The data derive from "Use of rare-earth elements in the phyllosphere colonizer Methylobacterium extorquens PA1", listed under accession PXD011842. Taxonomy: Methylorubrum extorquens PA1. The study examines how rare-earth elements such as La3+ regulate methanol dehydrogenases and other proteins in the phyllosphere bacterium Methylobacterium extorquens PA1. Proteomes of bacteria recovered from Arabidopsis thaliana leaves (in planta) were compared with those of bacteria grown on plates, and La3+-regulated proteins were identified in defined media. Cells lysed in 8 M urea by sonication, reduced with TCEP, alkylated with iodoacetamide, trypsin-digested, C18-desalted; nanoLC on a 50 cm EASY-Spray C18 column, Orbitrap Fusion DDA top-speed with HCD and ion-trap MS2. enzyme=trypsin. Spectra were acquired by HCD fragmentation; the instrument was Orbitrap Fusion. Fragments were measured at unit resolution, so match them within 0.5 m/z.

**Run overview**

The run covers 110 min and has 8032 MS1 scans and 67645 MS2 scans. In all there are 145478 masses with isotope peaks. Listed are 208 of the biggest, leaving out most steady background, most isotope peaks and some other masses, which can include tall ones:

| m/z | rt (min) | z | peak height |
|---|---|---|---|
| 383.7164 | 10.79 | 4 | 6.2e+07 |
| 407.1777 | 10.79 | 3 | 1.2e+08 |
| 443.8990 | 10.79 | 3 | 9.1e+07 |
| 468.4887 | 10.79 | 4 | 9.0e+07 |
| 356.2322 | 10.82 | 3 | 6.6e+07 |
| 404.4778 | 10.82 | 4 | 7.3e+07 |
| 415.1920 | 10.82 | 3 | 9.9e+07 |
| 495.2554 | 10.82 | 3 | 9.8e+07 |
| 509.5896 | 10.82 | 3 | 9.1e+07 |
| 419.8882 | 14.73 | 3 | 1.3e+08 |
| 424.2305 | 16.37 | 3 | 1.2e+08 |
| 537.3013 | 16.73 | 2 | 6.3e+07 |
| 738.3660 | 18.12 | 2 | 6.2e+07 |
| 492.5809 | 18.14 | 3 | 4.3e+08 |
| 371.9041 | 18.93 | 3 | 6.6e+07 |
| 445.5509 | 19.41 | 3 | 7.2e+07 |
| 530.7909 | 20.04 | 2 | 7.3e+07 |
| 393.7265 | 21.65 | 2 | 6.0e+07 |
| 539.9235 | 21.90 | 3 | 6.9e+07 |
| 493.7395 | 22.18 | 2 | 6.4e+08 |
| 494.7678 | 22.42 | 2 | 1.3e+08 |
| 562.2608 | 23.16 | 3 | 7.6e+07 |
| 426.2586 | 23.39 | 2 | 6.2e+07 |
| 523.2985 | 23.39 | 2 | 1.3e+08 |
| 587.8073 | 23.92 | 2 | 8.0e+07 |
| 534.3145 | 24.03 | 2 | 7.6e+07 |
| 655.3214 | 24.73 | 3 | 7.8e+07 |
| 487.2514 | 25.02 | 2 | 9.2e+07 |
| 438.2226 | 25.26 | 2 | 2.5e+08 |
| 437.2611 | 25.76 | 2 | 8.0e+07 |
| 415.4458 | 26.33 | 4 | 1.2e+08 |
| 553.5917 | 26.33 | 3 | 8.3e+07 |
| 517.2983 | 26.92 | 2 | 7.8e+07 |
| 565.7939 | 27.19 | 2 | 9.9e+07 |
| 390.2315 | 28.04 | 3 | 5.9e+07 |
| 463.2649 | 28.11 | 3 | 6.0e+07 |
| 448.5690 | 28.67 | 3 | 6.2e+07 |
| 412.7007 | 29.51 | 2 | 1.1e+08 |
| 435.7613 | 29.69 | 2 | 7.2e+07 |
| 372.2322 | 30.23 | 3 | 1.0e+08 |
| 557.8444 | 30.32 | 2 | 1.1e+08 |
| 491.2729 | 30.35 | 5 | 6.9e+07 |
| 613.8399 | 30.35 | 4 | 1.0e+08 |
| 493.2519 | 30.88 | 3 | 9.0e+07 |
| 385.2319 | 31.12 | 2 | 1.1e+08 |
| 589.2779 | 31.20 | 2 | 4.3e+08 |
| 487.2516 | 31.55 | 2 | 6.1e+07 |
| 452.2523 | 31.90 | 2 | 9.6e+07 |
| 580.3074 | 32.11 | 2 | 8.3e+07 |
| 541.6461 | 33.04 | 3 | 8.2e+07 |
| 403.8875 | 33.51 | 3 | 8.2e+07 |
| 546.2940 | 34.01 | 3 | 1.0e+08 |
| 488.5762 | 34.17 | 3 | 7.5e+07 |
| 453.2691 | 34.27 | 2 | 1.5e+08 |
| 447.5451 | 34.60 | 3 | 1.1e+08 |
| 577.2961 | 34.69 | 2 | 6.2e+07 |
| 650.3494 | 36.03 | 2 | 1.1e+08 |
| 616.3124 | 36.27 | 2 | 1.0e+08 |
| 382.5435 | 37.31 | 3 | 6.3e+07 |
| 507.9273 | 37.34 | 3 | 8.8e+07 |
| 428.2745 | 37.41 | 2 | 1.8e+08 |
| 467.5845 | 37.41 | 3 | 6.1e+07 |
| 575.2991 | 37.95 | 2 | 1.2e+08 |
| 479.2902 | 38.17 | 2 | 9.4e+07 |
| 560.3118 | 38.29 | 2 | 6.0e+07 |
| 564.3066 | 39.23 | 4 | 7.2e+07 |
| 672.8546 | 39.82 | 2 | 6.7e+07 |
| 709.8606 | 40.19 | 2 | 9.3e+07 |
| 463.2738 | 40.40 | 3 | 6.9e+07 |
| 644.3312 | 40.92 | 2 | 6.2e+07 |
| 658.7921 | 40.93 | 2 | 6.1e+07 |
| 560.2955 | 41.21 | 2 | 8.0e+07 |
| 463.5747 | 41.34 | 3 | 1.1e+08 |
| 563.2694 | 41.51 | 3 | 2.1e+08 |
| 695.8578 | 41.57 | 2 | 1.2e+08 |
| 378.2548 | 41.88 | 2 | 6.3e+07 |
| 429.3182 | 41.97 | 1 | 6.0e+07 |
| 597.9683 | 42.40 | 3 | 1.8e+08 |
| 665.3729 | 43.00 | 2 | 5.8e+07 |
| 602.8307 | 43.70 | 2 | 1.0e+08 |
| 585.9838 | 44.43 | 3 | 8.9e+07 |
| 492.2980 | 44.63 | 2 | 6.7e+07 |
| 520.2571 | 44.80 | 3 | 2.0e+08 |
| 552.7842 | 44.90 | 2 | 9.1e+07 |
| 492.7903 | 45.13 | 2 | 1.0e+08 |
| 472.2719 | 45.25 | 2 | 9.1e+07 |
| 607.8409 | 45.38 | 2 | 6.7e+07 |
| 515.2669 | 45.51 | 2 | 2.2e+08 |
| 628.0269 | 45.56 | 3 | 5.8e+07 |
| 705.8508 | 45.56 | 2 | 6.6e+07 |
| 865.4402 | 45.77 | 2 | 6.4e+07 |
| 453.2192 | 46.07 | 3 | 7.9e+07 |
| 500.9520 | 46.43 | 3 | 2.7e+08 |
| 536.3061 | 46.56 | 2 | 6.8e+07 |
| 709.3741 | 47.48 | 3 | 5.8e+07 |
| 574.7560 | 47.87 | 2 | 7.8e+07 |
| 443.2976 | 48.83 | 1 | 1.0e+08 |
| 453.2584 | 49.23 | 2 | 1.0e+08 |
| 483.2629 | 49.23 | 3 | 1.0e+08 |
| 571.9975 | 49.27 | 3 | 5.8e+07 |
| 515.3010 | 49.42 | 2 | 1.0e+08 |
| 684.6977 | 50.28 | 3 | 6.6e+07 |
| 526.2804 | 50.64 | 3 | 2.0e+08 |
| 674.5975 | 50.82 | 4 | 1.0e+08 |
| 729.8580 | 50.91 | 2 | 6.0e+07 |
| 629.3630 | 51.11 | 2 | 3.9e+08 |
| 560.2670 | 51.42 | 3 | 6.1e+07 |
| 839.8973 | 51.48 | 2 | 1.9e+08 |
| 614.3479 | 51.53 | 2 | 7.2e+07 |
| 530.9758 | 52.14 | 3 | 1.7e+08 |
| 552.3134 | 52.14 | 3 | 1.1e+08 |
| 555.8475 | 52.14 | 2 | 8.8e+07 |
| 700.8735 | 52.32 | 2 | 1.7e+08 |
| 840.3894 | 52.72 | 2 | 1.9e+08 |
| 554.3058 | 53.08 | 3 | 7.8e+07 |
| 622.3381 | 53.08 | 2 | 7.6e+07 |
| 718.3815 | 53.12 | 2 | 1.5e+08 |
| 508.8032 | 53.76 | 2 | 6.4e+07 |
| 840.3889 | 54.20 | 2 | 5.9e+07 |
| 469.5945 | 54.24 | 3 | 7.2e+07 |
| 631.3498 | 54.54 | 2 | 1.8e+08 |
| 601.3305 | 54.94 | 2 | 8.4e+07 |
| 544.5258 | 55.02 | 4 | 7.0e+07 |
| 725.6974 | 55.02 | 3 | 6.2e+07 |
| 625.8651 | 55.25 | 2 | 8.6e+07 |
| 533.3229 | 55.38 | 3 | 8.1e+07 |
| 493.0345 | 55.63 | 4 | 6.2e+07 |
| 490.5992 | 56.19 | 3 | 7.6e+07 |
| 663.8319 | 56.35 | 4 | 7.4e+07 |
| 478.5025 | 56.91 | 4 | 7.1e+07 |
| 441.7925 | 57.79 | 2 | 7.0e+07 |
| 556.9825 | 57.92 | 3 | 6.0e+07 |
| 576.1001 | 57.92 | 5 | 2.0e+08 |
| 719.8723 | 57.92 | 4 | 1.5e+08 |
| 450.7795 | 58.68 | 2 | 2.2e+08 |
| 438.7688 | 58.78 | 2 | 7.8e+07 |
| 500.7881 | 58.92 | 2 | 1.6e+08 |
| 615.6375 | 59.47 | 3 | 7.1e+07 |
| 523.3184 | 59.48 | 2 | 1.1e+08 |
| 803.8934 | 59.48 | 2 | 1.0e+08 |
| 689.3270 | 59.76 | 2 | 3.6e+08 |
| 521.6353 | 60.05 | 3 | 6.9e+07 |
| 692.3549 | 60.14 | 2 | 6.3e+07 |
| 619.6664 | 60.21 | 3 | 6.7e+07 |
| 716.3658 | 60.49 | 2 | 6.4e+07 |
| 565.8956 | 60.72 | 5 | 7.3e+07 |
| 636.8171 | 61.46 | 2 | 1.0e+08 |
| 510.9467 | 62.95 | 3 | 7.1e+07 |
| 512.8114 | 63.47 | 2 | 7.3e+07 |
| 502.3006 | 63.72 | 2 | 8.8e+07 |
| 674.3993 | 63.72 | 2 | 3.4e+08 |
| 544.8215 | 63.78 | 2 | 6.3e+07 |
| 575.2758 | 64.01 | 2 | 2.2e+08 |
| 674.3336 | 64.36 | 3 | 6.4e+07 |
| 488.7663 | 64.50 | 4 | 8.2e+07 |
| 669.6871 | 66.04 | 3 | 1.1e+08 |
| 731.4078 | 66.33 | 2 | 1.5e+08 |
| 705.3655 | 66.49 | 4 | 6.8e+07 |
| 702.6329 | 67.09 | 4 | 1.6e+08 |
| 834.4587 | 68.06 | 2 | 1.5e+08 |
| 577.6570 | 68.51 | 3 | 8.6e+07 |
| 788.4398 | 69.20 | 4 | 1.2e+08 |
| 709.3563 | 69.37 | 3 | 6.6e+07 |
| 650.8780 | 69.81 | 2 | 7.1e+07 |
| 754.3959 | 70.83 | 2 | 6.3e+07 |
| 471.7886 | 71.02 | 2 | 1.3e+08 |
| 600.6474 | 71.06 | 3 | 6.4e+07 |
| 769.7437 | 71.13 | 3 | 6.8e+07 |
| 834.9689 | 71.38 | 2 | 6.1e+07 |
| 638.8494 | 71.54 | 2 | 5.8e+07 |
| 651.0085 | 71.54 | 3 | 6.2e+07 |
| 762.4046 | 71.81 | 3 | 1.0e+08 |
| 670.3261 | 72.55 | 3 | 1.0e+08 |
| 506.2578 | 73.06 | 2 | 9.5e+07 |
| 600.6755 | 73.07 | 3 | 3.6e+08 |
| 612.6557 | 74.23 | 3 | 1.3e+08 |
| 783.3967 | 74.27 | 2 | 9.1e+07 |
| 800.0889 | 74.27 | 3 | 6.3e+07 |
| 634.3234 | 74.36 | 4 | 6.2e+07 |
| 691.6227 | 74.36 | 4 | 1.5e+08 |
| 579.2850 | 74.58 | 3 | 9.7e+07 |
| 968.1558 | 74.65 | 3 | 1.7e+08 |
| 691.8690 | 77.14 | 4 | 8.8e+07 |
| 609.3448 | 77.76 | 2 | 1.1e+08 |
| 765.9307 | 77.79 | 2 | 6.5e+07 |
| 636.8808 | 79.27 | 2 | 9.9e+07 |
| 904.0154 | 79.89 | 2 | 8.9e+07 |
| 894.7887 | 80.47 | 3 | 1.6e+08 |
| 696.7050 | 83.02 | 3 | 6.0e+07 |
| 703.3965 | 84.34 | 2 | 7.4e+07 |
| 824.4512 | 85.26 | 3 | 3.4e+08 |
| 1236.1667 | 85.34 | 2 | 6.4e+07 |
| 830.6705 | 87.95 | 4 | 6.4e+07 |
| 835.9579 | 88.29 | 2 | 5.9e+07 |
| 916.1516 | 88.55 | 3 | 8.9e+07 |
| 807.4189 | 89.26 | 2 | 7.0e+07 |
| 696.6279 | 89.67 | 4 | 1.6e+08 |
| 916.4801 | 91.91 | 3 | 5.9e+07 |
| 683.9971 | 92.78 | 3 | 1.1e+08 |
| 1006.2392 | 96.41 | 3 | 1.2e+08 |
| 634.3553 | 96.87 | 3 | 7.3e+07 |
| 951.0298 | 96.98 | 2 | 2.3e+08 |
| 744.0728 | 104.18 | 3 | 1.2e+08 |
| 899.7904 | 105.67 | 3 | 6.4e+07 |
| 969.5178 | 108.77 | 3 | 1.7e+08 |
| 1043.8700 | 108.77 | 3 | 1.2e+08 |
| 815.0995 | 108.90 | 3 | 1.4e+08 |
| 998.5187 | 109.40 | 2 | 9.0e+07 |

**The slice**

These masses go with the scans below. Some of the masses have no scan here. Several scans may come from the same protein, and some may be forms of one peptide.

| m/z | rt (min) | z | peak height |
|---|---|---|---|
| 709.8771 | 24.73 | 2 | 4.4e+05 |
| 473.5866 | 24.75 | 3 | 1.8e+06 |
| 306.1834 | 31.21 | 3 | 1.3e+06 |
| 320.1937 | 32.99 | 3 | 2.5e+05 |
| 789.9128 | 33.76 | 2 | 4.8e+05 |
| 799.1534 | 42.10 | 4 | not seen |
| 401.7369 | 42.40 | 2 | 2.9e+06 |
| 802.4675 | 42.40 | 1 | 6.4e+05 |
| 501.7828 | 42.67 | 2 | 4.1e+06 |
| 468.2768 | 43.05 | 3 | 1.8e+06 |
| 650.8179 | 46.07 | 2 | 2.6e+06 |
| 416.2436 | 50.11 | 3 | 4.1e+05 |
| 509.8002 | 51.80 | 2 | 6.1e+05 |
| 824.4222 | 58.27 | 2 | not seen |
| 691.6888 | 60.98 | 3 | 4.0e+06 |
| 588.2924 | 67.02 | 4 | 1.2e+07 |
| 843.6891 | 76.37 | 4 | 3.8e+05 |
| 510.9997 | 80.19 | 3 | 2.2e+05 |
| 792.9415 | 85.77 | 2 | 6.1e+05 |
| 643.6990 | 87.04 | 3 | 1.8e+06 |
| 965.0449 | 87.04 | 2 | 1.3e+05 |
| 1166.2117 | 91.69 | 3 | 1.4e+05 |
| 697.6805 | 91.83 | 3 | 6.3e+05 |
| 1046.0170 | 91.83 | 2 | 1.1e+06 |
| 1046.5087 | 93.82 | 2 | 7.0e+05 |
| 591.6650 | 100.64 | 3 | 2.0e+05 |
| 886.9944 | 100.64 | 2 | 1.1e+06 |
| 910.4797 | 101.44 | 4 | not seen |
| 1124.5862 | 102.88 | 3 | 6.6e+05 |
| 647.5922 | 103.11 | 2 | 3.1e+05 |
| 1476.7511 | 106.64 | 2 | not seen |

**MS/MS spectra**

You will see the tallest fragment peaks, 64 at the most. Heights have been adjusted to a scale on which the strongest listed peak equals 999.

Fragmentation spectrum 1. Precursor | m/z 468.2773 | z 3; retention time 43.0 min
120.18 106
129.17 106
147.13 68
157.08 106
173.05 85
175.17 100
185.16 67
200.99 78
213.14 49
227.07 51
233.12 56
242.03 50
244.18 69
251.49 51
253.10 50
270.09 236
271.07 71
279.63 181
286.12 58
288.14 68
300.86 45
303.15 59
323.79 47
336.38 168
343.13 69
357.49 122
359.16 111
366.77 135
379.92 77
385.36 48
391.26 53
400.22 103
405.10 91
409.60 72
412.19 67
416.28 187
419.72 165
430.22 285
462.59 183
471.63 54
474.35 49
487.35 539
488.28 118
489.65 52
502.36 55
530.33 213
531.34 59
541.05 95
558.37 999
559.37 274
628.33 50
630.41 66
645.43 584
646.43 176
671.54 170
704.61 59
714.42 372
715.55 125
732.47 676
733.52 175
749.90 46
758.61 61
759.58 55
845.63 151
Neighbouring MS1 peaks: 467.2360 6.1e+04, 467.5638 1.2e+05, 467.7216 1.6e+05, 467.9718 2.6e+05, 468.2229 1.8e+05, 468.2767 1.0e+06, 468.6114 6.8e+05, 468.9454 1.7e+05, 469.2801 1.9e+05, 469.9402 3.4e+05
Top hit: RLPYDSLAALRK (0.99)
From: NADH-quinone oxidoreductase (KEC54_06145, A0AAX3WHX7, Methylorubrum extorquens)
Interpreted peaks:
ion	m/z
a1 or y1-H2O	129.17
y1	147.13
b2	270.09
y5++	279.63
y2	303.15
y6++	336.38
b6++	366.77
y7++	379.92
y3	416.28
b11+++	419.72
precursor-H2O+++	462.59
y4	487.35
y4 isotope	488.28
b4	530.33
b4 isotope	531.34
y5	558.37
y5 isotope	559.37
b5-NH3	628.33
b5	645.43
b5 isotope	646.43
y6	671.54
b6-H2O	714.42
b6-H2O isotope	715.55
b6	732.47
b6 isotope	733.52
y7	758.61
b7	845.63

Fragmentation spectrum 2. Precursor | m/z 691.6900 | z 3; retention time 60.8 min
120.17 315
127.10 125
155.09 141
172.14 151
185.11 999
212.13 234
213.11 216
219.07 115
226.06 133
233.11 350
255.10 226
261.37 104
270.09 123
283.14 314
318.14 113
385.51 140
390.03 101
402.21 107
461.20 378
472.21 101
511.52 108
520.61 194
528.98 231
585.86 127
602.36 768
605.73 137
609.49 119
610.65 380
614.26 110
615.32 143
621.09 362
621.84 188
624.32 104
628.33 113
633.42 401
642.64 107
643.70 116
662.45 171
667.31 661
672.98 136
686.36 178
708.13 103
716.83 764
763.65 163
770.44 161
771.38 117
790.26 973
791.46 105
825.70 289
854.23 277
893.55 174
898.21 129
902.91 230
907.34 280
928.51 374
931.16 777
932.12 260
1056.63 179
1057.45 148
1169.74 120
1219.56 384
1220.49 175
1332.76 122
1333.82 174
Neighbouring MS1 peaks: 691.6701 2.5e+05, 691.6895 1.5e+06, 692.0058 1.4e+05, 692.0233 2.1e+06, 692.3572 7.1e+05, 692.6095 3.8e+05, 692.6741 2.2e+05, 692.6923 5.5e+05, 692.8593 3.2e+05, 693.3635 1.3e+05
Top hit: VIGPGAFVIYQGTHGDAGASR (0.99)
From: NADH-quinone oxidoreductase (KEC54_06145, A0AAX3WHX7, Methylorubrum extorquens)
Interpreted peaks:
ion	m/z
immonium F	120.17
a2	185.11
b3	270.09
y4	390.03
y5	461.20
y11++	528.98
y12++	610.65
y19+++	621.09
b7-H2O	624.32
y7	633.42
y13++	667.31
y14++	716.83
y8	770.44
y15++	790.26
y16++	825.70
y18-H2O++	893.55
y18++	902.91
y10	928.51
y19++	931.16
y11	1056.63
y11 isotope	1057.45
y12	1219.56
y12 isotope	1220.49
y13	1332.76

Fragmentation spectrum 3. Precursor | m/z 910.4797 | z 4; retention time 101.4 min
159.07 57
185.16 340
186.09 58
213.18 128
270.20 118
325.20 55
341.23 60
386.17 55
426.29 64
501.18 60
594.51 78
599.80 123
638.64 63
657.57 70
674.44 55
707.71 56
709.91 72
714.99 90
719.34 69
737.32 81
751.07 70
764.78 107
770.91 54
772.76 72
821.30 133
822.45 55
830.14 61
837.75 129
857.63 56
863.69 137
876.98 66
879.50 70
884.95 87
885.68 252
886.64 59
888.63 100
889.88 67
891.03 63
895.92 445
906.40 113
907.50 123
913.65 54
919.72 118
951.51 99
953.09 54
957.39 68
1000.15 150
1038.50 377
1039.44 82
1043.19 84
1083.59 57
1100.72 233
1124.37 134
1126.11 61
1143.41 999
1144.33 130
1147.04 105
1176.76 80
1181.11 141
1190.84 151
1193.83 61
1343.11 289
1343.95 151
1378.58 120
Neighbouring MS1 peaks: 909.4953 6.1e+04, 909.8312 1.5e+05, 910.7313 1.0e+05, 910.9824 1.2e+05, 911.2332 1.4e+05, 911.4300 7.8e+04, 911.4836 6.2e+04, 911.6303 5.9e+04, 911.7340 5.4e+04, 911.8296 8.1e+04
Top hit: VLGAWDEIAPHASPLAELQIVDDTGSLFRPPPAR (0.90)
From: Ubiquinone biosynthesis hydroxylase, UbiH/UbiF/VisC/COQ6 family (Mchl_4269, B7L2K1, Methylorubrum extorquens)
Interpreted peaks:
ion	m/z
immonium W	159.07
a2	185.16
b2	213.18
b3	270.20
y3-H2O	325.20
b4	341.23
y11++	599.80
y12++	657.57
b13++	674.44
y13++	714.99
y21+++ or y14++	764.78
y15++	821.30
b17++	879.50
y16++	884.95
y25+++	895.92
b19++ or y28+++	1000.15
y29+++	1038.50
y32+++	1143.41
y21++	1147.04
y22-H2O++ or y33+++	1181.11
y25++	1343.11
y26++	1378.58

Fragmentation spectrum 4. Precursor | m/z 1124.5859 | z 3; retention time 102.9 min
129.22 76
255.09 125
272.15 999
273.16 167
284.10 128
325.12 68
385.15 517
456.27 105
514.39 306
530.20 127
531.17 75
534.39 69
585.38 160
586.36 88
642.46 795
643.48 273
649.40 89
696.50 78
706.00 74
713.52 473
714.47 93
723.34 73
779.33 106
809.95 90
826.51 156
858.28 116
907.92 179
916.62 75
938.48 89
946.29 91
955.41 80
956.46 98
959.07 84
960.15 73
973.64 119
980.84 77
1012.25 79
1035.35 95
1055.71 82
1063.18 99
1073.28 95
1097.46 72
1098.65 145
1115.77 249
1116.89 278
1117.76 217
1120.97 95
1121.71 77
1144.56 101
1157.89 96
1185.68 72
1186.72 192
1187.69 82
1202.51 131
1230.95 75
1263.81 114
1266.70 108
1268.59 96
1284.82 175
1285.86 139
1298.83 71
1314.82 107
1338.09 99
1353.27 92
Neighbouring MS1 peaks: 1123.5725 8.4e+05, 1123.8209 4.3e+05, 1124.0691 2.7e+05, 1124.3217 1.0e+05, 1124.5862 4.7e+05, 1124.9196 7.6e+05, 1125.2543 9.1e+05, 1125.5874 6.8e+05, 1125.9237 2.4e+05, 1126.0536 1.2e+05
Top hit: TKILIDGTEVDVPADYTLLQAC(cam)EIAGAEIPR (0.98)
From: NADH-quinone oxidoreductase (KEC54_06145, A0AAX3WHX7, Methylorubrum extorquens)
Interpreted peaks:
ion	m/z
y2	272.15
y3	385.15
b4	456.27
y4	514.39
y5	585.38
y6	642.46
y6 isotope	643.48
y7-NH3	696.50
y7	713.52
y7 isotope	714.47
y8	826.51
b17++	916.62
y10-NH3	1098.65
y10	1115.77
b11	1185.68
y11	1186.72
y11 isotope	1187.69
b12-H2O	1266.70
b12	1284.82
b12 isotope	1285.86
y12	1314.82

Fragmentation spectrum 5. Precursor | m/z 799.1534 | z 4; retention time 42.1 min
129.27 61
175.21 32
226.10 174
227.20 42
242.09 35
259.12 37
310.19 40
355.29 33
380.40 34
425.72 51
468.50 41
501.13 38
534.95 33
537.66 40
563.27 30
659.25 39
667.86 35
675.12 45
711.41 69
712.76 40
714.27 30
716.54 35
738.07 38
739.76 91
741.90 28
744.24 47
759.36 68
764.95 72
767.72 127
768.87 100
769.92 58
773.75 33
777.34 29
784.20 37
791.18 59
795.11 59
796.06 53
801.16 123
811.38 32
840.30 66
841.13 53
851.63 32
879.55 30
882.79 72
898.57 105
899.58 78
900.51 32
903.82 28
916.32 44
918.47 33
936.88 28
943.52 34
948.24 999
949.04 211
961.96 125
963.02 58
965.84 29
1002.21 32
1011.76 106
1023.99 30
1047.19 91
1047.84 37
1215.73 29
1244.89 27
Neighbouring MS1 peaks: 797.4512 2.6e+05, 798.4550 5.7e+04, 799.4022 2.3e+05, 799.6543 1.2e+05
Top hit: GAPKPVASC(cam)AYAVKDC(cam)RPGPNGEPPEVLTR (0.90)
From: NADH-quinone oxidoreductase (KEC54_06145, A0AAX3WHX7, Methylorubrum extorquens)
Interpreted peaks:
ion	m/z
y1	175.21
b3	226.10
y2-NH3	259.12
y6	714.27
y7	811.38
y17++	961.96

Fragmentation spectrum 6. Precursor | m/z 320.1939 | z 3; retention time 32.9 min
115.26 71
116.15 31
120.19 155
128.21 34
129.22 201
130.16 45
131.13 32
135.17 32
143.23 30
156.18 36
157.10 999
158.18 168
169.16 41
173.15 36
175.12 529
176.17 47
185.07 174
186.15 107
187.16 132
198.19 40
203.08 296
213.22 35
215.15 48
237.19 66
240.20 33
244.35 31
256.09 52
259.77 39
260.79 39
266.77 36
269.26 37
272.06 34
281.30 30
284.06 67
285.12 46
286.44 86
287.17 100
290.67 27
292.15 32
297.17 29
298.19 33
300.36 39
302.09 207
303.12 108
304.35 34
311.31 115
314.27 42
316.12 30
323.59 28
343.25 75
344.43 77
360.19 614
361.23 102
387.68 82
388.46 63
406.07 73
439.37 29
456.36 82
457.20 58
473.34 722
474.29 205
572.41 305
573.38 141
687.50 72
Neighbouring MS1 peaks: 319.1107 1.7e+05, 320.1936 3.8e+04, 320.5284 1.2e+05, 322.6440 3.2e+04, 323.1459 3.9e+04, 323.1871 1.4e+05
Top hit: ALSDVLGKR (0.99)
From: a variant or close relative of NADH-quinone oxidoreductase (KEC54_06145, A0AAX3WHX7, Methylorubrum extorquens)
Interpreted peaks:
ion	m/z
a2 or y1-H2O	157.10
y1	175.12
b2	185.07
y4++	237.19
b3	272.06
y5++	287.17
y3	360.19
y3 isotope	361.23
y7++	387.68
y4	473.34
y4 isotope	474.29
y5	572.41
y5 isotope	573.38
y6	687.50

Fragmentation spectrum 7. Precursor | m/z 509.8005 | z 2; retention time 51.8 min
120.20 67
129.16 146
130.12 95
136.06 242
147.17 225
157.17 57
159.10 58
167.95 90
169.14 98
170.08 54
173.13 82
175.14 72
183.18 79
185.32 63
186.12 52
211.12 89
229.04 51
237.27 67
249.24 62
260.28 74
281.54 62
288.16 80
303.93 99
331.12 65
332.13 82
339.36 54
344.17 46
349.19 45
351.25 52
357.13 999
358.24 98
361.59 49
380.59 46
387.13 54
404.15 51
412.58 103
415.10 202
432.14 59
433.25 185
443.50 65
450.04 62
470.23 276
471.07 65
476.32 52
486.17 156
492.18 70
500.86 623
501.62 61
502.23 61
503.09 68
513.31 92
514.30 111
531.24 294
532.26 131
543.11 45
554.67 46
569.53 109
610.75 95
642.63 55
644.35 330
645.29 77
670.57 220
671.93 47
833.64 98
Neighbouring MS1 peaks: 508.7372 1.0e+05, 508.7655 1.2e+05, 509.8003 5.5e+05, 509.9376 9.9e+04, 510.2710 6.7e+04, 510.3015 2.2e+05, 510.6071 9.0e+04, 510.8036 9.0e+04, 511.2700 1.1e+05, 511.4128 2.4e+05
Top hit: QGYTVIPLK (0.99)
From: SsrA-binding protein (smpB, A9VYY7, Methylorubrum extorquens)
Interpreted peaks:
ion	m/z
y1-H2O	129.16
immonium Y	136.06
y1	147.17
b2-NH3	169.14
b2	186.12
y2	260.28
b3-NH3	332.13
y3-H2O	339.36
b3	349.19
y3	357.13
y3 isotope	358.24
b4-NH3	433.25
precursor-H2O++	500.86
b5-H2O	531.24
b5-H2O isotope	532.26
y5	569.53
b6-H2O	644.35
b6-H2O isotope	645.29
y6	670.57
y7	833.64

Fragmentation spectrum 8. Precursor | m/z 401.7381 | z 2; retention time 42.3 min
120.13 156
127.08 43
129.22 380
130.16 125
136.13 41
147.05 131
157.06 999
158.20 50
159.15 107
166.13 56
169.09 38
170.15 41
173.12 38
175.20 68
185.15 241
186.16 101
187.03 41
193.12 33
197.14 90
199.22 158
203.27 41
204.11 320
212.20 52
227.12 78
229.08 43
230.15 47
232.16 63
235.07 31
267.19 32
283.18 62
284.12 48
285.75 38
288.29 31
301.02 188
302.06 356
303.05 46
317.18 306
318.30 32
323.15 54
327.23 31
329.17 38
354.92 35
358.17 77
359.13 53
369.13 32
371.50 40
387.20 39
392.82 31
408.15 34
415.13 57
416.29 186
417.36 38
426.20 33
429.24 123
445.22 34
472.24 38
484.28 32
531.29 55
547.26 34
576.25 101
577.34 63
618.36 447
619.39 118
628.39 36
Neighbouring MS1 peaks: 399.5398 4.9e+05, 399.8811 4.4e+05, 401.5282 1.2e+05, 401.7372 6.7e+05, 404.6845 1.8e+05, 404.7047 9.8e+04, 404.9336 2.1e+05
Compared with scan 6, the neutral mass is about 156.10 Da lighter. Shared peaks include that scan's b2. Moved by the same mass: that scan's y3 to 204.11 (y2 here), y4 to 317.18 (y3 here), y5 to 416.29 (y4 here), y6 to 531.29 (y5 here).
Top hit: ALSDVLGK (0.99)
From: a variant or close relative of NADH-quinone oxidoreductase (KEC54_06145, A0AAX3WHX7, Methylorubrum extorquens)
Interpreted peaks:
ion	m/z
y1	147.05
a2	157.06
b2	185.15
y2	204.11
y3	317.18
b4-H2O	369.13
b4	387.20
y4	416.29
y4 isotope	417.36
y5	531.29
y6	618.36
y6 isotope	619.39

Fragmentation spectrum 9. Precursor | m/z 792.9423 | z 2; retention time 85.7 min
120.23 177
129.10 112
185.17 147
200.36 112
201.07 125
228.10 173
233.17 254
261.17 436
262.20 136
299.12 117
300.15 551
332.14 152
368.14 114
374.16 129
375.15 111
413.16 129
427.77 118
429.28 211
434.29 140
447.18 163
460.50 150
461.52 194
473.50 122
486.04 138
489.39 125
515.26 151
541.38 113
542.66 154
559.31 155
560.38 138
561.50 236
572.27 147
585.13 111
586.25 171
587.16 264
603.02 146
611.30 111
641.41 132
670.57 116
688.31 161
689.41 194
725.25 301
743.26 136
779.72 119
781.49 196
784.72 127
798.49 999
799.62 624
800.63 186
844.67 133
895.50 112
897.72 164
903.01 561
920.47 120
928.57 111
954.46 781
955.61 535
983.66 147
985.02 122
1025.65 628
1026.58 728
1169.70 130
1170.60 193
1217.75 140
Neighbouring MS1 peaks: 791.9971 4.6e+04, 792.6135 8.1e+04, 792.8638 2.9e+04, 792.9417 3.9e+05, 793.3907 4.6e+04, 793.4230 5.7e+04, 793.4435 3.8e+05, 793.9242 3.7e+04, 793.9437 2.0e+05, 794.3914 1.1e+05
Top hit: FLAEVAGVPDLGAIGR (0.99)
From: NADH-quinone oxidoreductase (KEC54_06145, A0AAX3WHX7, Methylorubrum extorquens)
Interpreted peaks:
ion	m/z
a2	233.17
b2	261.17
b3	332.14
y5	473.50
y6	586.25
b7	688.31
y8-NH3	781.49
y8	798.49
y8 isotope	799.62
y9	897.72
y10	954.46
y10 isotope	955.61
y11	1025.65
b12	1169.70

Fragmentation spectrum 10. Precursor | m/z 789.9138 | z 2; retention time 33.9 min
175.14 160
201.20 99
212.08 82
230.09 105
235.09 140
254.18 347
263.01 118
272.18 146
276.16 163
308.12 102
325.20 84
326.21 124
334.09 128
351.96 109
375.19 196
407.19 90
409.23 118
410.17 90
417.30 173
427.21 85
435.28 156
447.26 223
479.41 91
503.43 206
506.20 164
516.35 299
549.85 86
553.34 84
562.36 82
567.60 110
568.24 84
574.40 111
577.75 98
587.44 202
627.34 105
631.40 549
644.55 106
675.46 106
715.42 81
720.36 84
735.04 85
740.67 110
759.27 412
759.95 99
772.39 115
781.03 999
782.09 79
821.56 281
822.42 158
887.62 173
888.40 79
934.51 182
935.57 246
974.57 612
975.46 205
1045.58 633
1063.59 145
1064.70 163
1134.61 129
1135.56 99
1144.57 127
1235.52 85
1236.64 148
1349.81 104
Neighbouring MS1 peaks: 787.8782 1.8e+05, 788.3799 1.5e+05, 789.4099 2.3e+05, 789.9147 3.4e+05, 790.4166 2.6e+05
Top hit: unknown

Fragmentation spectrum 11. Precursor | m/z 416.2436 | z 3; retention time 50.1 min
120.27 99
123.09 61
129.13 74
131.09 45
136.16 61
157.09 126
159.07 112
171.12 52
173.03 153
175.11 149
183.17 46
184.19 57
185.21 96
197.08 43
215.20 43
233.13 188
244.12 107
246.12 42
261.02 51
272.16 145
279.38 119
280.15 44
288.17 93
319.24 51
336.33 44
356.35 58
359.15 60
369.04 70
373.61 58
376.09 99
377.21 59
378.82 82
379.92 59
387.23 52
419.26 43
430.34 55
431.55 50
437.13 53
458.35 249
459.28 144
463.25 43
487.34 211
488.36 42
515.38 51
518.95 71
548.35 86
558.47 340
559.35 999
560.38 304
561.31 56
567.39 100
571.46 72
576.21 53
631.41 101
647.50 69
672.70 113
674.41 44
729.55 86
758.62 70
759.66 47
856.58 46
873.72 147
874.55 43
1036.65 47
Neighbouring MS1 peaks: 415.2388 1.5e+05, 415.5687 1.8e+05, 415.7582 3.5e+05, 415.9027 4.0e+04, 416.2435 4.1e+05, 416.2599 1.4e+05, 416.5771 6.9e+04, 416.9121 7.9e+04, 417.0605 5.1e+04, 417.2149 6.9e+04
Relative to scan 1, the neutral mass is about 156.10 Da lighter. Shared peaks include scan 1's y4, y5 and y7. Moved by the same mass: scan 1's b6 to 576.21 (b5 here).
Top hit: LPYDSLAALRK (0.99)
From: NADH-quinone oxidoreductase (KEC54_06145, A0AAX3WHX7, Methylorubrum extorquens)
Interpreted peaks:
ion	m/z
y1-H2O	129.13
immonium Y	136.16
a2	183.17
y4++	244.12
b3-H2O	356.35
y10+++	378.82
y4	487.34
y4 isotope	488.36
y9++	518.95
y5	558.47
y10++	567.39
b5	576.21
y7	758.62
y8	873.72
y8 isotope	874.55
y9	1036.65

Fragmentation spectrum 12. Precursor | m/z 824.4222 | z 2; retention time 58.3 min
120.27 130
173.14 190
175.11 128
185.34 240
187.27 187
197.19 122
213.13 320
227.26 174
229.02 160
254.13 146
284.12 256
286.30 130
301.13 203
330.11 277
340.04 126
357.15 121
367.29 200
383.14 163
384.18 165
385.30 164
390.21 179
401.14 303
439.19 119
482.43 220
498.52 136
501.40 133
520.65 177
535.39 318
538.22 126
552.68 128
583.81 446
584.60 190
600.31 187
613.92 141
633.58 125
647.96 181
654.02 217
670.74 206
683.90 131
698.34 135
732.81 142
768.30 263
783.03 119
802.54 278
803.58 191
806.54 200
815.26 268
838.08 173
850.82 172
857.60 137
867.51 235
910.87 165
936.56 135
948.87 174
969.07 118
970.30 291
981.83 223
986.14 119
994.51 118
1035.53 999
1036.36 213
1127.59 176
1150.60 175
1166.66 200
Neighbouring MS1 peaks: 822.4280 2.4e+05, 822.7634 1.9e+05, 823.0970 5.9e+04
Top hit: LVATLDPATAYQDNR (0.99)
From: Putative oxidoreductase (Tat pathway signal) (TK0001_0772, A0A2N9AJ30, Methylorubrum extorquens)
Interpreted peaks:
ion	m/z
y1	175.11
b2	213.13
b3	284.12
b4-H2O	367.29
b5	498.52
y7	867.51
y9	1035.53
y9 isotope	1036.36
y10	1150.60

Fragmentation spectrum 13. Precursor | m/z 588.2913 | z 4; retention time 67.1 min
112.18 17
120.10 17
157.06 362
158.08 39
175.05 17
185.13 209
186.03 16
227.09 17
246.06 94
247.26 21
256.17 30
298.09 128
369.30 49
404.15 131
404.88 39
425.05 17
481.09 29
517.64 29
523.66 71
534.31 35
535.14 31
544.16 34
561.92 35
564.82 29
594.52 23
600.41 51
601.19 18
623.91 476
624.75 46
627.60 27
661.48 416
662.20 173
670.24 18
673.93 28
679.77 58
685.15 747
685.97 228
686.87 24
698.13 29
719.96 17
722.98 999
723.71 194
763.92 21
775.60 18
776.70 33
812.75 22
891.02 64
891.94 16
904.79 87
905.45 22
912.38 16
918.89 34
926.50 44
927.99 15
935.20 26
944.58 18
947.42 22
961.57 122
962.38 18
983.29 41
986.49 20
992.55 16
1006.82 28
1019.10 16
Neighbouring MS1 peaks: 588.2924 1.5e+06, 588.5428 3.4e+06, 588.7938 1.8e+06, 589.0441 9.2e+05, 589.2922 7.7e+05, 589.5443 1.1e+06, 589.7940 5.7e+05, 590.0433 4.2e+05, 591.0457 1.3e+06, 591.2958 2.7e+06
Top hit: no reliable match

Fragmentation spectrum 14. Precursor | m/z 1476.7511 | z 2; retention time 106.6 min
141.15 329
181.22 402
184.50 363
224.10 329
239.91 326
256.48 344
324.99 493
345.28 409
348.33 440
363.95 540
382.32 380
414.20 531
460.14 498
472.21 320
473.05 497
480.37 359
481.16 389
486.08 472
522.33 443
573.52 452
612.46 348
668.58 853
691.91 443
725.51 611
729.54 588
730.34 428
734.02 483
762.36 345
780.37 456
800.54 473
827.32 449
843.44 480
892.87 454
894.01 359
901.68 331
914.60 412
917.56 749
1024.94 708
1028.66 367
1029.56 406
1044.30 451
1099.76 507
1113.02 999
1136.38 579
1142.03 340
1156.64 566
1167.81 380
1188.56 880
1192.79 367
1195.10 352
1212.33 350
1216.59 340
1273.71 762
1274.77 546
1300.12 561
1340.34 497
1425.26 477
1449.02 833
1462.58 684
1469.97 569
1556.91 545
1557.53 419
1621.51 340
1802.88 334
Top hit: unidentified

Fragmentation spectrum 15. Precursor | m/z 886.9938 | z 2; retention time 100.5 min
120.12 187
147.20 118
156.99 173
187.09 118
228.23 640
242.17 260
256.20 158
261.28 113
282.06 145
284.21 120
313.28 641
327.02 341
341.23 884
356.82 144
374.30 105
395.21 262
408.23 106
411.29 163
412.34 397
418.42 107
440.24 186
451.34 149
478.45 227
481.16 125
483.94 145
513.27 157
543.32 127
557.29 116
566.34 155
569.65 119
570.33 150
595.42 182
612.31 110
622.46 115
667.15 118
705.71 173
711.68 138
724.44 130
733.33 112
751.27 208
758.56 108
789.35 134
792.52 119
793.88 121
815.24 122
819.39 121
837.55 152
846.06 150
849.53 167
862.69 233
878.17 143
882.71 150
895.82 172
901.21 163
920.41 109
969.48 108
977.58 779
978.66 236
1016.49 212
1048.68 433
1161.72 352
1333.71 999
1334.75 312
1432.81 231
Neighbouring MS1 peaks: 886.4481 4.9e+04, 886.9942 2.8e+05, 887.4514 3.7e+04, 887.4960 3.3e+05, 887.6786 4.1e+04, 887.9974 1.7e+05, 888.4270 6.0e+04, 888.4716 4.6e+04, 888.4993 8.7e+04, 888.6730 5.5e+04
Top hit: VGALVGDLAGAEEIFALK (0.99)
From: NADH-quinone oxidoreductase (KEC54_06145, A0AAX3WHX7, Methylorubrum extorquens)
Interpreted peaks:
ion	m/z
immonium F	120.12
y1	147.20
b3	228.23
y2-H2O	242.17
y3-H2O or a4	313.28
b4	341.23
a5	412.34
b5	440.24
y4	478.45
b7	612.31
y17++	837.55
y7	849.53
precursor-H2O++	878.17
y8	920.41
y9	977.58
y9 isotope	978.66
y10	1048.68
y11	1161.72
y13	1333.71
y13 isotope	1334.75
y14	1432.81

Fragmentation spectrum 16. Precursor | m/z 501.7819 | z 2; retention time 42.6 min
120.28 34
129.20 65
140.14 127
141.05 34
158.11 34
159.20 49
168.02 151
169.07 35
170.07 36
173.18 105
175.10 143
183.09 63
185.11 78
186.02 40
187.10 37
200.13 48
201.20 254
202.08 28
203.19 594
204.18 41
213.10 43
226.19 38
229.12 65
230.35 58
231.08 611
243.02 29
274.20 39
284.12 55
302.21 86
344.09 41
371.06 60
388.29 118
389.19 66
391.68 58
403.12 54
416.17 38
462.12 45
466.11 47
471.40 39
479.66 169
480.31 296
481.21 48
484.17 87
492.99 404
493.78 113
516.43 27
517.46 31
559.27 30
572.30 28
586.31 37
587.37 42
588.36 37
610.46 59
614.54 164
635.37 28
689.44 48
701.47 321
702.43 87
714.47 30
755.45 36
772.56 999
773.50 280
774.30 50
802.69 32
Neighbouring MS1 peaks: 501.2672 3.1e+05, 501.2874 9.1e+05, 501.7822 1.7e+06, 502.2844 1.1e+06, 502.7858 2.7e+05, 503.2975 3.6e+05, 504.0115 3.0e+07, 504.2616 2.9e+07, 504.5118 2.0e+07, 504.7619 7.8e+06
Top hit: TEASLLNVR (0.99)
From: NADH-quinone oxidoreductase (KEC54_06145, A0AAX3WHX7, Methylorubrum extorquens)
Interpreted peaks:
ion	m/z
y1-NH3	158.11
y1	175.10
a2	203.19
b2-H2O	213.10
b2	231.08
b3-H2O	284.12
b3	302.21
y3	388.29
precursor-H2O++	492.99
a6	587.37
y5	614.54
y6	701.47
y6 isotope	702.43
y7-NH3	755.45
y7	772.56
y7 isotope	773.50

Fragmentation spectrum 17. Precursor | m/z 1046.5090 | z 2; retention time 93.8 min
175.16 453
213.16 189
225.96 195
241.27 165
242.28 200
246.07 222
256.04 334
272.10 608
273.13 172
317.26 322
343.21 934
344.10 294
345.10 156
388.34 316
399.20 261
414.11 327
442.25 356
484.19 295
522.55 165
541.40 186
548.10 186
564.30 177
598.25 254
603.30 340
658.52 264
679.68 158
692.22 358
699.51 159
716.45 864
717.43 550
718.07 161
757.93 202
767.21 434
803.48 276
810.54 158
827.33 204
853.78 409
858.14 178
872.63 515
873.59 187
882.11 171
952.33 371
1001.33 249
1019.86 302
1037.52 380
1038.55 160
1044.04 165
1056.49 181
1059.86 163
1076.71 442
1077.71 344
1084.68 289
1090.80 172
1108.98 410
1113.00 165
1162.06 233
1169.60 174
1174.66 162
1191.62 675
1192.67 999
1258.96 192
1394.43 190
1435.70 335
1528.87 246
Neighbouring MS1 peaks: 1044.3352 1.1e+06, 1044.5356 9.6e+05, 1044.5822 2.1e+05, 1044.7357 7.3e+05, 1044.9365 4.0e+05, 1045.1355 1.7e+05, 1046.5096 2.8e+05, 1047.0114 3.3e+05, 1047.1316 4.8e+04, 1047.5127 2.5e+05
Top hit: DVGAVTDGWN(deam)GFGVLNTAAAR (0.95)
From: NADH-quinone oxidoreductase (KEC54_06145, A0AAX3WHX7, Methylorubrum extorquens)
Interpreted peaks:
ion	m/z
y1	175.16
y2	246.07
b3	272.10
y3	317.26
b4	343.21
y4	388.34
b5	442.25
y6	603.30
b7	658.52
y7-NH3	699.51
y7	716.45
y14++	718.07
y9	872.63
y9 isotope	873.59
precursor-H2O++	1037.52
b11-NH3	1056.49
y11	1076.71
y11 isotope	1077.71
y12-NH3	1174.66
y12	1191.62

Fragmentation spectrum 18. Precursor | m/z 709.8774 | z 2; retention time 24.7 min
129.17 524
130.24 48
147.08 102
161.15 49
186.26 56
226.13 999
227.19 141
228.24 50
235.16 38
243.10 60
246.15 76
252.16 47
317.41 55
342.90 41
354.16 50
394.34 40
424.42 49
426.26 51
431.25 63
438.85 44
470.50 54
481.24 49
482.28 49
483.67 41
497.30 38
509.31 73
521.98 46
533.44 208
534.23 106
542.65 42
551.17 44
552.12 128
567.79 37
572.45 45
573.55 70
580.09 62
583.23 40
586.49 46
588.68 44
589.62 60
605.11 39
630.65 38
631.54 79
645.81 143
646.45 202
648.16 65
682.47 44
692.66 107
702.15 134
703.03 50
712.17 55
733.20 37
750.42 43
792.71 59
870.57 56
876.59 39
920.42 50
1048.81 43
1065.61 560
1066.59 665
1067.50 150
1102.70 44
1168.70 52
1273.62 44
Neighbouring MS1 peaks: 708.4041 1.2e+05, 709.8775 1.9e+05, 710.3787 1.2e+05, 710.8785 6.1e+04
Top hit: GAPKPVASC(cam)AYAVK (0.99)
From: NADH-quinone oxidoreductase (KEC54_06145, A0AAX3WHX7, Methylorubrum extorquens)
Interpreted peaks:
ion	m/z
b2	129.17
y1	147.08
b3	226.13
y2	246.15
b4	354.16
y10++ or b6-NH3	533.44
b11++	552.12
y12++	645.81
y10	1065.61
y12-NH3	1273.62

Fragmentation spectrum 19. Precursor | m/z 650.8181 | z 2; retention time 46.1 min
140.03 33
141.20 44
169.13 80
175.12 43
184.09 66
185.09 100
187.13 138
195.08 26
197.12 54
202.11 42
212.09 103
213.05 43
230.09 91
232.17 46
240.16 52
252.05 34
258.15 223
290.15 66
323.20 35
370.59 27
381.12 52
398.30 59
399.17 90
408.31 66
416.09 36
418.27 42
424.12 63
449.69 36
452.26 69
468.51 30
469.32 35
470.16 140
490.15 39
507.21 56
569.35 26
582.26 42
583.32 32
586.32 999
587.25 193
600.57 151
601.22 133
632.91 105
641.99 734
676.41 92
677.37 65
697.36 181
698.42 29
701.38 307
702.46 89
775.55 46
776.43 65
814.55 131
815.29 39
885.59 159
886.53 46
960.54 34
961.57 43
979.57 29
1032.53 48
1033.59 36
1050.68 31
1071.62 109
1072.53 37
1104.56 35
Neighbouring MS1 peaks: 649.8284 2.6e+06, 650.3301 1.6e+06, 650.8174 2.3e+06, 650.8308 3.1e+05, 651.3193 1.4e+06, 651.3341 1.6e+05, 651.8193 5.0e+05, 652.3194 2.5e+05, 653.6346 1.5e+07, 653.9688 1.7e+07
Top hit: QTGEAIDPAWGR (0.99)
From: NADH-quinone oxidoreductase (KEC54_06145, A0AAX3WHX7, Methylorubrum extorquens)
Interpreted peaks:
ion	m/z
y1	175.12
a2	202.11
b2-H2O	212.09
b2	230.09
y2	232.17
b4-H2O	398.30
b4-NH3	399.17
y3	418.27
b5-H2O	469.32
b5-NH3	470.16
y5-NH3	569.35
y5	586.32
y5 isotope	587.25
b6	600.57
precursor-H2O++	641.99
b7-H2O	697.36
y6	701.38
y6 isotope	702.46
y7	814.55
y8	885.59
y8 isotope	886.53
y10	1071.62
y10 isotope	1072.53

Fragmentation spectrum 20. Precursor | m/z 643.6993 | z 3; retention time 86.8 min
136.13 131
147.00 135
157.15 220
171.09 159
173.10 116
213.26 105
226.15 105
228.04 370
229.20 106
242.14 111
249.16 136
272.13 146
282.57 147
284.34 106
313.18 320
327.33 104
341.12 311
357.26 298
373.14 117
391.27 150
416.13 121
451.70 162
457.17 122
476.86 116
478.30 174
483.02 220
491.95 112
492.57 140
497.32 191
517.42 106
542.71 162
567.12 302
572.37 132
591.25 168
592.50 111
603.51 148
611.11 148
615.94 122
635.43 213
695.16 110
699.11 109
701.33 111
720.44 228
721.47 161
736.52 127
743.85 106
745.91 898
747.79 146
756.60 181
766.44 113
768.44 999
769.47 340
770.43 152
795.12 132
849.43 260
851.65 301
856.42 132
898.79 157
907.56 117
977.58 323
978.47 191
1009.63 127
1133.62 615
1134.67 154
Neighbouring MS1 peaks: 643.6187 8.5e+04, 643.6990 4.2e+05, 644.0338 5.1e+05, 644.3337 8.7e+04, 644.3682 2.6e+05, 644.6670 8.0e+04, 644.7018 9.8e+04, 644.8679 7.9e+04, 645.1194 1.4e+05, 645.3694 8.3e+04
Compared with scan 15, this peptide measures about 156.10 Da heavier. Recurring here: that scan's y1, y4, y7 and y9. Shifted by that mass: that scan's b4 to 497.32 (b5 here), b7 to 768.44 (b8 here).
Top hit: RVGALVGDLAGAEEIFALK (0.99)
From: NADH-quinone oxidoreductase (KEC54_06145, A0AAX3WHX7, Methylorubrum extorquens)
Interpreted peaks:
ion	m/z
y1	147.00
b3++	157.15
a2	228.04
y2-H2O	242.14
b5++	249.16
b3	313.18
b7++	327.33
b10++	476.86
y4	478.30
b5	497.32
y5	591.25
b7-H2O	635.43
y6	720.44
b8	768.44
b8 isotope	769.47
y7	849.43
y9	977.58
y9 isotope	978.47
b11	1009.63

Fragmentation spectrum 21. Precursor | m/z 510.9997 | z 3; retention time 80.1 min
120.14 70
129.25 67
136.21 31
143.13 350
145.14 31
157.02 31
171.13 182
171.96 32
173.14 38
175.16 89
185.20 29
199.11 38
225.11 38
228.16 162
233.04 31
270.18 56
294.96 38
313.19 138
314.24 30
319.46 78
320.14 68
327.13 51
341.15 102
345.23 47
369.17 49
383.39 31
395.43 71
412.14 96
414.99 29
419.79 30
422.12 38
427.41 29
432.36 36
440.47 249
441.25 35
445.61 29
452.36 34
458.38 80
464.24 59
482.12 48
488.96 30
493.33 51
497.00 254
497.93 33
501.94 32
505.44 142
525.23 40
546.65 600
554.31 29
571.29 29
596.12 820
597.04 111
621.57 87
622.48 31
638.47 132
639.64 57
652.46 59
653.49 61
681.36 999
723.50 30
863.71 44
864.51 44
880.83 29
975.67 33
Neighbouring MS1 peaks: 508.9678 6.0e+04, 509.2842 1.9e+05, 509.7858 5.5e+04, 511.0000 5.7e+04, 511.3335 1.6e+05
Top hit: GLGLVVLGAIPPLRR (0.99)
From: Ubiquinone biosynthesis hydroxylase, UbiH/UbiF/VisC/COQ6 family (Mchl_4269, B7L2K1, Methylorubrum extorquens)
Interpreted peaks:
ion	m/z
a2	143.13
b2	171.13
y1	175.16
b3	228.16
y2-H2O	313.19
b4	341.15
y7++	412.14
y8++	440.47
y9++	497.00
precursor-H2O+++	505.44
y10++	546.65
y11++	596.12
y5	638.47
y5 isotope	639.64
y13++	681.36
y9-NH3	975.67

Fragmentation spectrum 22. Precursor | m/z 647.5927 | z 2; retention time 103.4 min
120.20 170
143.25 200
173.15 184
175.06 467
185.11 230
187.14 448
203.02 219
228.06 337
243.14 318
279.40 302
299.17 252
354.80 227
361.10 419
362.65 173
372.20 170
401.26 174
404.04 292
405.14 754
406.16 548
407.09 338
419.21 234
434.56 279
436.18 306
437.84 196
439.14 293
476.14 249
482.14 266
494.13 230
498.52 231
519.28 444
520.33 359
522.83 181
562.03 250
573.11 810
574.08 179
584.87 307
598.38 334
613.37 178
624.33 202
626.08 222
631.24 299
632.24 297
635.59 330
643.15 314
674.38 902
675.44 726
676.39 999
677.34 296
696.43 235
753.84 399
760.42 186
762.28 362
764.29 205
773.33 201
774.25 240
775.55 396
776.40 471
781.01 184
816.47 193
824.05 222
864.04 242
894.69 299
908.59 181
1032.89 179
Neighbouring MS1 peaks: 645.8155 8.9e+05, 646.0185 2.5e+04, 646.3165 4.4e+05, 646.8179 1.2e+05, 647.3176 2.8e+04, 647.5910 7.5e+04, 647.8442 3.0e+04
Top hit: no reliable match

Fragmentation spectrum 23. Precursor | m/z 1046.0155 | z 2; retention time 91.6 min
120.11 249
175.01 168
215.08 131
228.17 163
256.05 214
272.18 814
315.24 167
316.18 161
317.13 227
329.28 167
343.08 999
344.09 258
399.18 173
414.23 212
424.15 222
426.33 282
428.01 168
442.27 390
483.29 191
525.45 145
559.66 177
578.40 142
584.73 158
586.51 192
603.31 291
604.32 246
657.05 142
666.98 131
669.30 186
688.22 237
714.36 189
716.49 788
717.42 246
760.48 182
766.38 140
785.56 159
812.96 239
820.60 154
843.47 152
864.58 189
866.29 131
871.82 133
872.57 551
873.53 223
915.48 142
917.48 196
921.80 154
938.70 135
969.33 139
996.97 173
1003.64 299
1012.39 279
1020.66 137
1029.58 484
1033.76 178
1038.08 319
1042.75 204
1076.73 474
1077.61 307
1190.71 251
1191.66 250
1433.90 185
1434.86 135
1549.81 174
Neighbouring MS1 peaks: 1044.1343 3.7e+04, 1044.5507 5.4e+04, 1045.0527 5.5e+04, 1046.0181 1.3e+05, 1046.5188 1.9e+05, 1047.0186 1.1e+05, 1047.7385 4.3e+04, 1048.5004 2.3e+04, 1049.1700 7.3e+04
Against scan 17, the neutral mass is about 0.99 Da lighter. The peaks in common include that scan's b3, b4, b5, y3, y6, y7, y9 and y11.
Top hit: DVGAVTDGWNGFGVLNTAAAR (0.99)
From: NADH-quinone oxidoreductase (KEC54_06145, A0AAX3WHX7, Methylorubrum extorquens)
Interpreted peaks:
ion	m/z
immonium F	120.11
b2	215.08
y2-H2O	228.17
b3	272.18
a4	315.24
y3	317.13
b4	343.08
a5	414.23
b5	442.27
y6	603.31
y7	716.49
y9	872.57
y9 isotope	873.53
y11	1076.73
y11 isotope	1077.61
y12	1190.71
y14	1433.90
y14 isotope	1434.86

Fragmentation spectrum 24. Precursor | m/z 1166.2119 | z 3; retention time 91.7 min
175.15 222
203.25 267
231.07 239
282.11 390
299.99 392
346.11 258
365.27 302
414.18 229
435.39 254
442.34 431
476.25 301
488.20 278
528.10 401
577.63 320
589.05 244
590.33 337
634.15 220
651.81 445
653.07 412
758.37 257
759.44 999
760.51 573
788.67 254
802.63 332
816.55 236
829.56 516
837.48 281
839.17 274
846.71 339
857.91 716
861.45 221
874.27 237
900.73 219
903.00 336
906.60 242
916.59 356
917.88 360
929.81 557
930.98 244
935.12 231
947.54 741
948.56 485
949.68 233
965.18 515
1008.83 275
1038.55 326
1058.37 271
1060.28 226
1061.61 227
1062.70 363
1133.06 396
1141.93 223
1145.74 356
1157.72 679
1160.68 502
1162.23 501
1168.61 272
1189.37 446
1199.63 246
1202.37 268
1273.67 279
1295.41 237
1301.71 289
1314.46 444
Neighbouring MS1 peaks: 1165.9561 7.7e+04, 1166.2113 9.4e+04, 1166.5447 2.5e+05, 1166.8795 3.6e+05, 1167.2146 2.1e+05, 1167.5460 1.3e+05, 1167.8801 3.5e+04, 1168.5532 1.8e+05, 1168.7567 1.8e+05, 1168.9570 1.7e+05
Top hit: ETSAAQFTGEIDHFSQAVTEGTEISTPGEMGLR (0.90)
From: Putative oxidoreductase (Tat pathway signal) (TK0001_0772, A0A2N9AJ30, Methylorubrum extorquens)
Interpreted peaks:
ion	m/z
y1	175.15
a2	203.25
b2	231.07
y4	476.25
y7	759.44
y7 isotope	760.51
y16++	839.17
y9	947.54
y9 isotope	948.56
y11	1189.37
y12-NH3	1273.67

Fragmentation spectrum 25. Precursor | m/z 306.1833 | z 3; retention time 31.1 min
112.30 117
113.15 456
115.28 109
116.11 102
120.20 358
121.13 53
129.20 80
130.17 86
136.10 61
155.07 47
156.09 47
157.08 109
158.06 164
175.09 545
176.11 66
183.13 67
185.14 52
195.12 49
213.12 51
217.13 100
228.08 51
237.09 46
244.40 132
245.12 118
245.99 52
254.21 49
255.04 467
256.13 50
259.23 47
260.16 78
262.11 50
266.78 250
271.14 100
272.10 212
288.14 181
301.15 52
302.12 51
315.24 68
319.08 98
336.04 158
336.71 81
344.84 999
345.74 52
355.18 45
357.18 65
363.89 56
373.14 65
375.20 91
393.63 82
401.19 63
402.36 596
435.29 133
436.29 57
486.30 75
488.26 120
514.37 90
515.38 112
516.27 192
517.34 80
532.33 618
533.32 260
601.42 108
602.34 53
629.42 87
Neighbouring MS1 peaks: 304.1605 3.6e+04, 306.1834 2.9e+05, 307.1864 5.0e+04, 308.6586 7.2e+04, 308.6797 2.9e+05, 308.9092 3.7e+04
Top hit: LDRPFLR (0.98)
From: NADH-quinone oxidoreductase (KEC54_06145, A0AAX3WHX7, Methylorubrum extorquens)
Interpreted peaks:
ion	m/z
immonium F	120.20
y1-H2O	157.08
y1-NH3	158.06
y1	175.09
y4++	266.78
y2-NH3	271.14
y2	288.14
b5++	315.24
y5++	344.84
a3	357.18
y6++	402.36
y3	435.29
y4	532.33
y4 isotope	533.32
b5	629.42

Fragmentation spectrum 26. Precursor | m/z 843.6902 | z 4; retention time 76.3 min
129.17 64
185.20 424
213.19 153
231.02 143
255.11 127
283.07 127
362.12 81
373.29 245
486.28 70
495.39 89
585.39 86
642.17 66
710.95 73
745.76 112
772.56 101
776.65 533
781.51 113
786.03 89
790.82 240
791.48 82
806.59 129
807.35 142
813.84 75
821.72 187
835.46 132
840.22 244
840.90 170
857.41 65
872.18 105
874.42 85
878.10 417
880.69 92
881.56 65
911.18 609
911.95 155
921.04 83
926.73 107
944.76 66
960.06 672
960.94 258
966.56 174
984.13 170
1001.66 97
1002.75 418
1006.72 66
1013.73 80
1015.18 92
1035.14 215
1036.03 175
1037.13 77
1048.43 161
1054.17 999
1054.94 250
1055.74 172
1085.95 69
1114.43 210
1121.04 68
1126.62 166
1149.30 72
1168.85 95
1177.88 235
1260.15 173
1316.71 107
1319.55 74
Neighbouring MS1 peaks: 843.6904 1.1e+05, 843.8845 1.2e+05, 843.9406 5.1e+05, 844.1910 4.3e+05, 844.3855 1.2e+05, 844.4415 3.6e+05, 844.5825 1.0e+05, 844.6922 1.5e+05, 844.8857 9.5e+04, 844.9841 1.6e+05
Top hit: VIGPGAFVIYQGTHGDAGASRADVILPGAAYAEK (0.90)
From: NADH-quinone oxidoreductase (KEC54_06145, A0AAX3WHX7, Methylorubrum extorquens)
Interpreted peaks:
ion	m/z
y1-H2O	129.17
a2	185.20
b2	213.19
b6	495.39
b7	642.17
y24+++	786.03
y8	806.59
y25+++	840.22
y26+++	878.10
y18++	880.69
y27+++	911.18
y28+++	960.06
y20++	966.56
y30+++	1002.75
y21++ or y31+++	1035.14
y32+++	1054.17
b23++	1121.04

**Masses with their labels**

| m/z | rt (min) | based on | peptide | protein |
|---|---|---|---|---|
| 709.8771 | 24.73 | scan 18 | GAPKPVASC(cam)AYAVK | NADH-quinone oxidoreductase (A0AAX3WHX7) |
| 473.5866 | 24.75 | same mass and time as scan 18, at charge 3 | GAPKPVASC(cam)AYAVK | NADH-quinone oxidoreductase (A0AAX3WHX7) |
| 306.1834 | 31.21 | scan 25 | LDRPFLR | NADH-quinone oxidoreductase (A0AAX3WHX7) |
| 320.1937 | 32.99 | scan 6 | ALSDVLGKR | a variant or close relative of NADH-quinone oxidoreductase (A0AAX3WHX7) |
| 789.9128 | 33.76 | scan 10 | unlabelled | - |
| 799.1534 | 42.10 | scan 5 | GAPKPVASC(cam)AYAVKDC(cam)RPGPNGEPPEVLTR | NADH-quinone oxidoreductase (A0AAX3WHX7) |
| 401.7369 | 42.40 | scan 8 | ALSDVLGK | a variant or close relative of NADH-quinone oxidoreductase (A0AAX3WHX7) |
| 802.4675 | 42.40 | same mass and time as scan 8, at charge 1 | ALSDVLGK | a variant or close relative of NADH-quinone oxidoreductase (A0AAX3WHX7) |
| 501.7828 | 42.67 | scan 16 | TEASLLNVR | NADH-quinone oxidoreductase (A0AAX3WHX7) |
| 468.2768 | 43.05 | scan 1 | RLPYDSLAALRK | NADH-quinone oxidoreductase (A0AAX3WHX7) |
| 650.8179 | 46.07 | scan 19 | QTGEAIDPAWGR | NADH-quinone oxidoreductase (A0AAX3WHX7) |
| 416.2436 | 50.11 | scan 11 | LPYDSLAALRK | NADH-quinone oxidoreductase (A0AAX3WHX7) |
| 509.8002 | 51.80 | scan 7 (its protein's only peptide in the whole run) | QGYTVIPLK | smpB (rests on one peptide) |
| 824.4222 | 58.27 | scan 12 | LVATLDPATAYQDNR | Putative oxidoreductase (Tat pathway signal) (A0A2N9AJ30) |
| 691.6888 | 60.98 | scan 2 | VIGPGAFVIYQGTHGDAGASR | NADH-quinone oxidoreductase (A0AAX3WHX7) |
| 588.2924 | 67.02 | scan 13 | unlabelled | - |
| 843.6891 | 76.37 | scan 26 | VIGPGAFVIYQGTHGDAGASRADVILPGAAYAEK | NADH-quinone oxidoreductase (A0AAX3WHX7) |
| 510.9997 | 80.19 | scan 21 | GLGLVVLGAIPPLRR | Ubiquinone biosynthesis hydroxylase, UbiH/UbiF/VisC/COQ6 family (B7L2K1) |
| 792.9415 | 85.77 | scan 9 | FLAEVAGVPDLGAIGR | NADH-quinone oxidoreductase (A0AAX3WHX7) |
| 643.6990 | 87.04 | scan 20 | RVGALVGDLAGAEEIFALK | NADH-quinone oxidoreductase (A0AAX3WHX7) |
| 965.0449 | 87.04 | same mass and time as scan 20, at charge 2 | RVGALVGDLAGAEEIFALK | NADH-quinone oxidoreductase (A0AAX3WHX7) |
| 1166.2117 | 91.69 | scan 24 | ETSAAQFTGEIDHFSQAVTEGTEISTPGEMGLR | Putative oxidoreductase (Tat pathway signal) (A0A2N9AJ30) |
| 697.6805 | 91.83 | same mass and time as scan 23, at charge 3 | DVGAVTDGWNGFGVLNTAAAR | NADH-quinone oxidoreductase (A0AAX3WHX7) |
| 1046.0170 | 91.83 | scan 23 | DVGAVTDGWNGFGVLNTAAAR | NADH-quinone oxidoreductase (A0AAX3WHX7) |
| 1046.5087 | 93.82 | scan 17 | DVGAVTDGWN(deam)GFGVLNTAAAR | NADH-quinone oxidoreductase (A0AAX3WHX7) |
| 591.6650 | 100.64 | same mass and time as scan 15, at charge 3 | VGALVGDLAGAEEIFALK | NADH-quinone oxidoreductase (A0AAX3WHX7) |
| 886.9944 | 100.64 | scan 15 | VGALVGDLAGAEEIFALK | NADH-quinone oxidoreductase (A0AAX3WHX7) |
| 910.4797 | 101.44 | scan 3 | VLGAWDEIAPHASPLAELQIVDDTGSLFRPPPAR | Ubiquinone biosynthesis hydroxylase, UbiH/UbiF/VisC/COQ6 family (B7L2K1) |
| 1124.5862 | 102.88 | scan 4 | TKILIDGTEVDVPADYTLLQAC(cam)EIAGAEIPR | NADH-quinone oxidoreductase (A0AAX3WHX7) |
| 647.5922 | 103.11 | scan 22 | unlabelled | - |
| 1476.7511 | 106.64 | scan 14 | unlabelled | - |

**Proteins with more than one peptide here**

- Scans 1, 2, 4, 5, 6, 8, 9, 11, 15, 16, 17, 18, 19, 20, 23, 25 and 26: 16 peptides of NADH-quinone oxidoreductase (KEC54_06145, A0AAX3WHX7, Methylorubrum extorquens) or of its close relatives.
- Scans 3 and 21: 2 peptides of Ubiquinone biosynthesis hydroxylase, UbiH/UbiF/VisC/COQ6 family (Mchl_4269, B7L2K1, Methylorubrum extorquens). These scans cover residues 71-104 and 379-393 of its 411 residues.
- Scans 12 and 24: 2 peptides of Putative oxidoreductase (Tat pathway signal) (TK0001_0772, A0A2N9AJ30, Methylorubrum extorquens). These scans cover residues 314-328 and 344-376 of its 405 residues.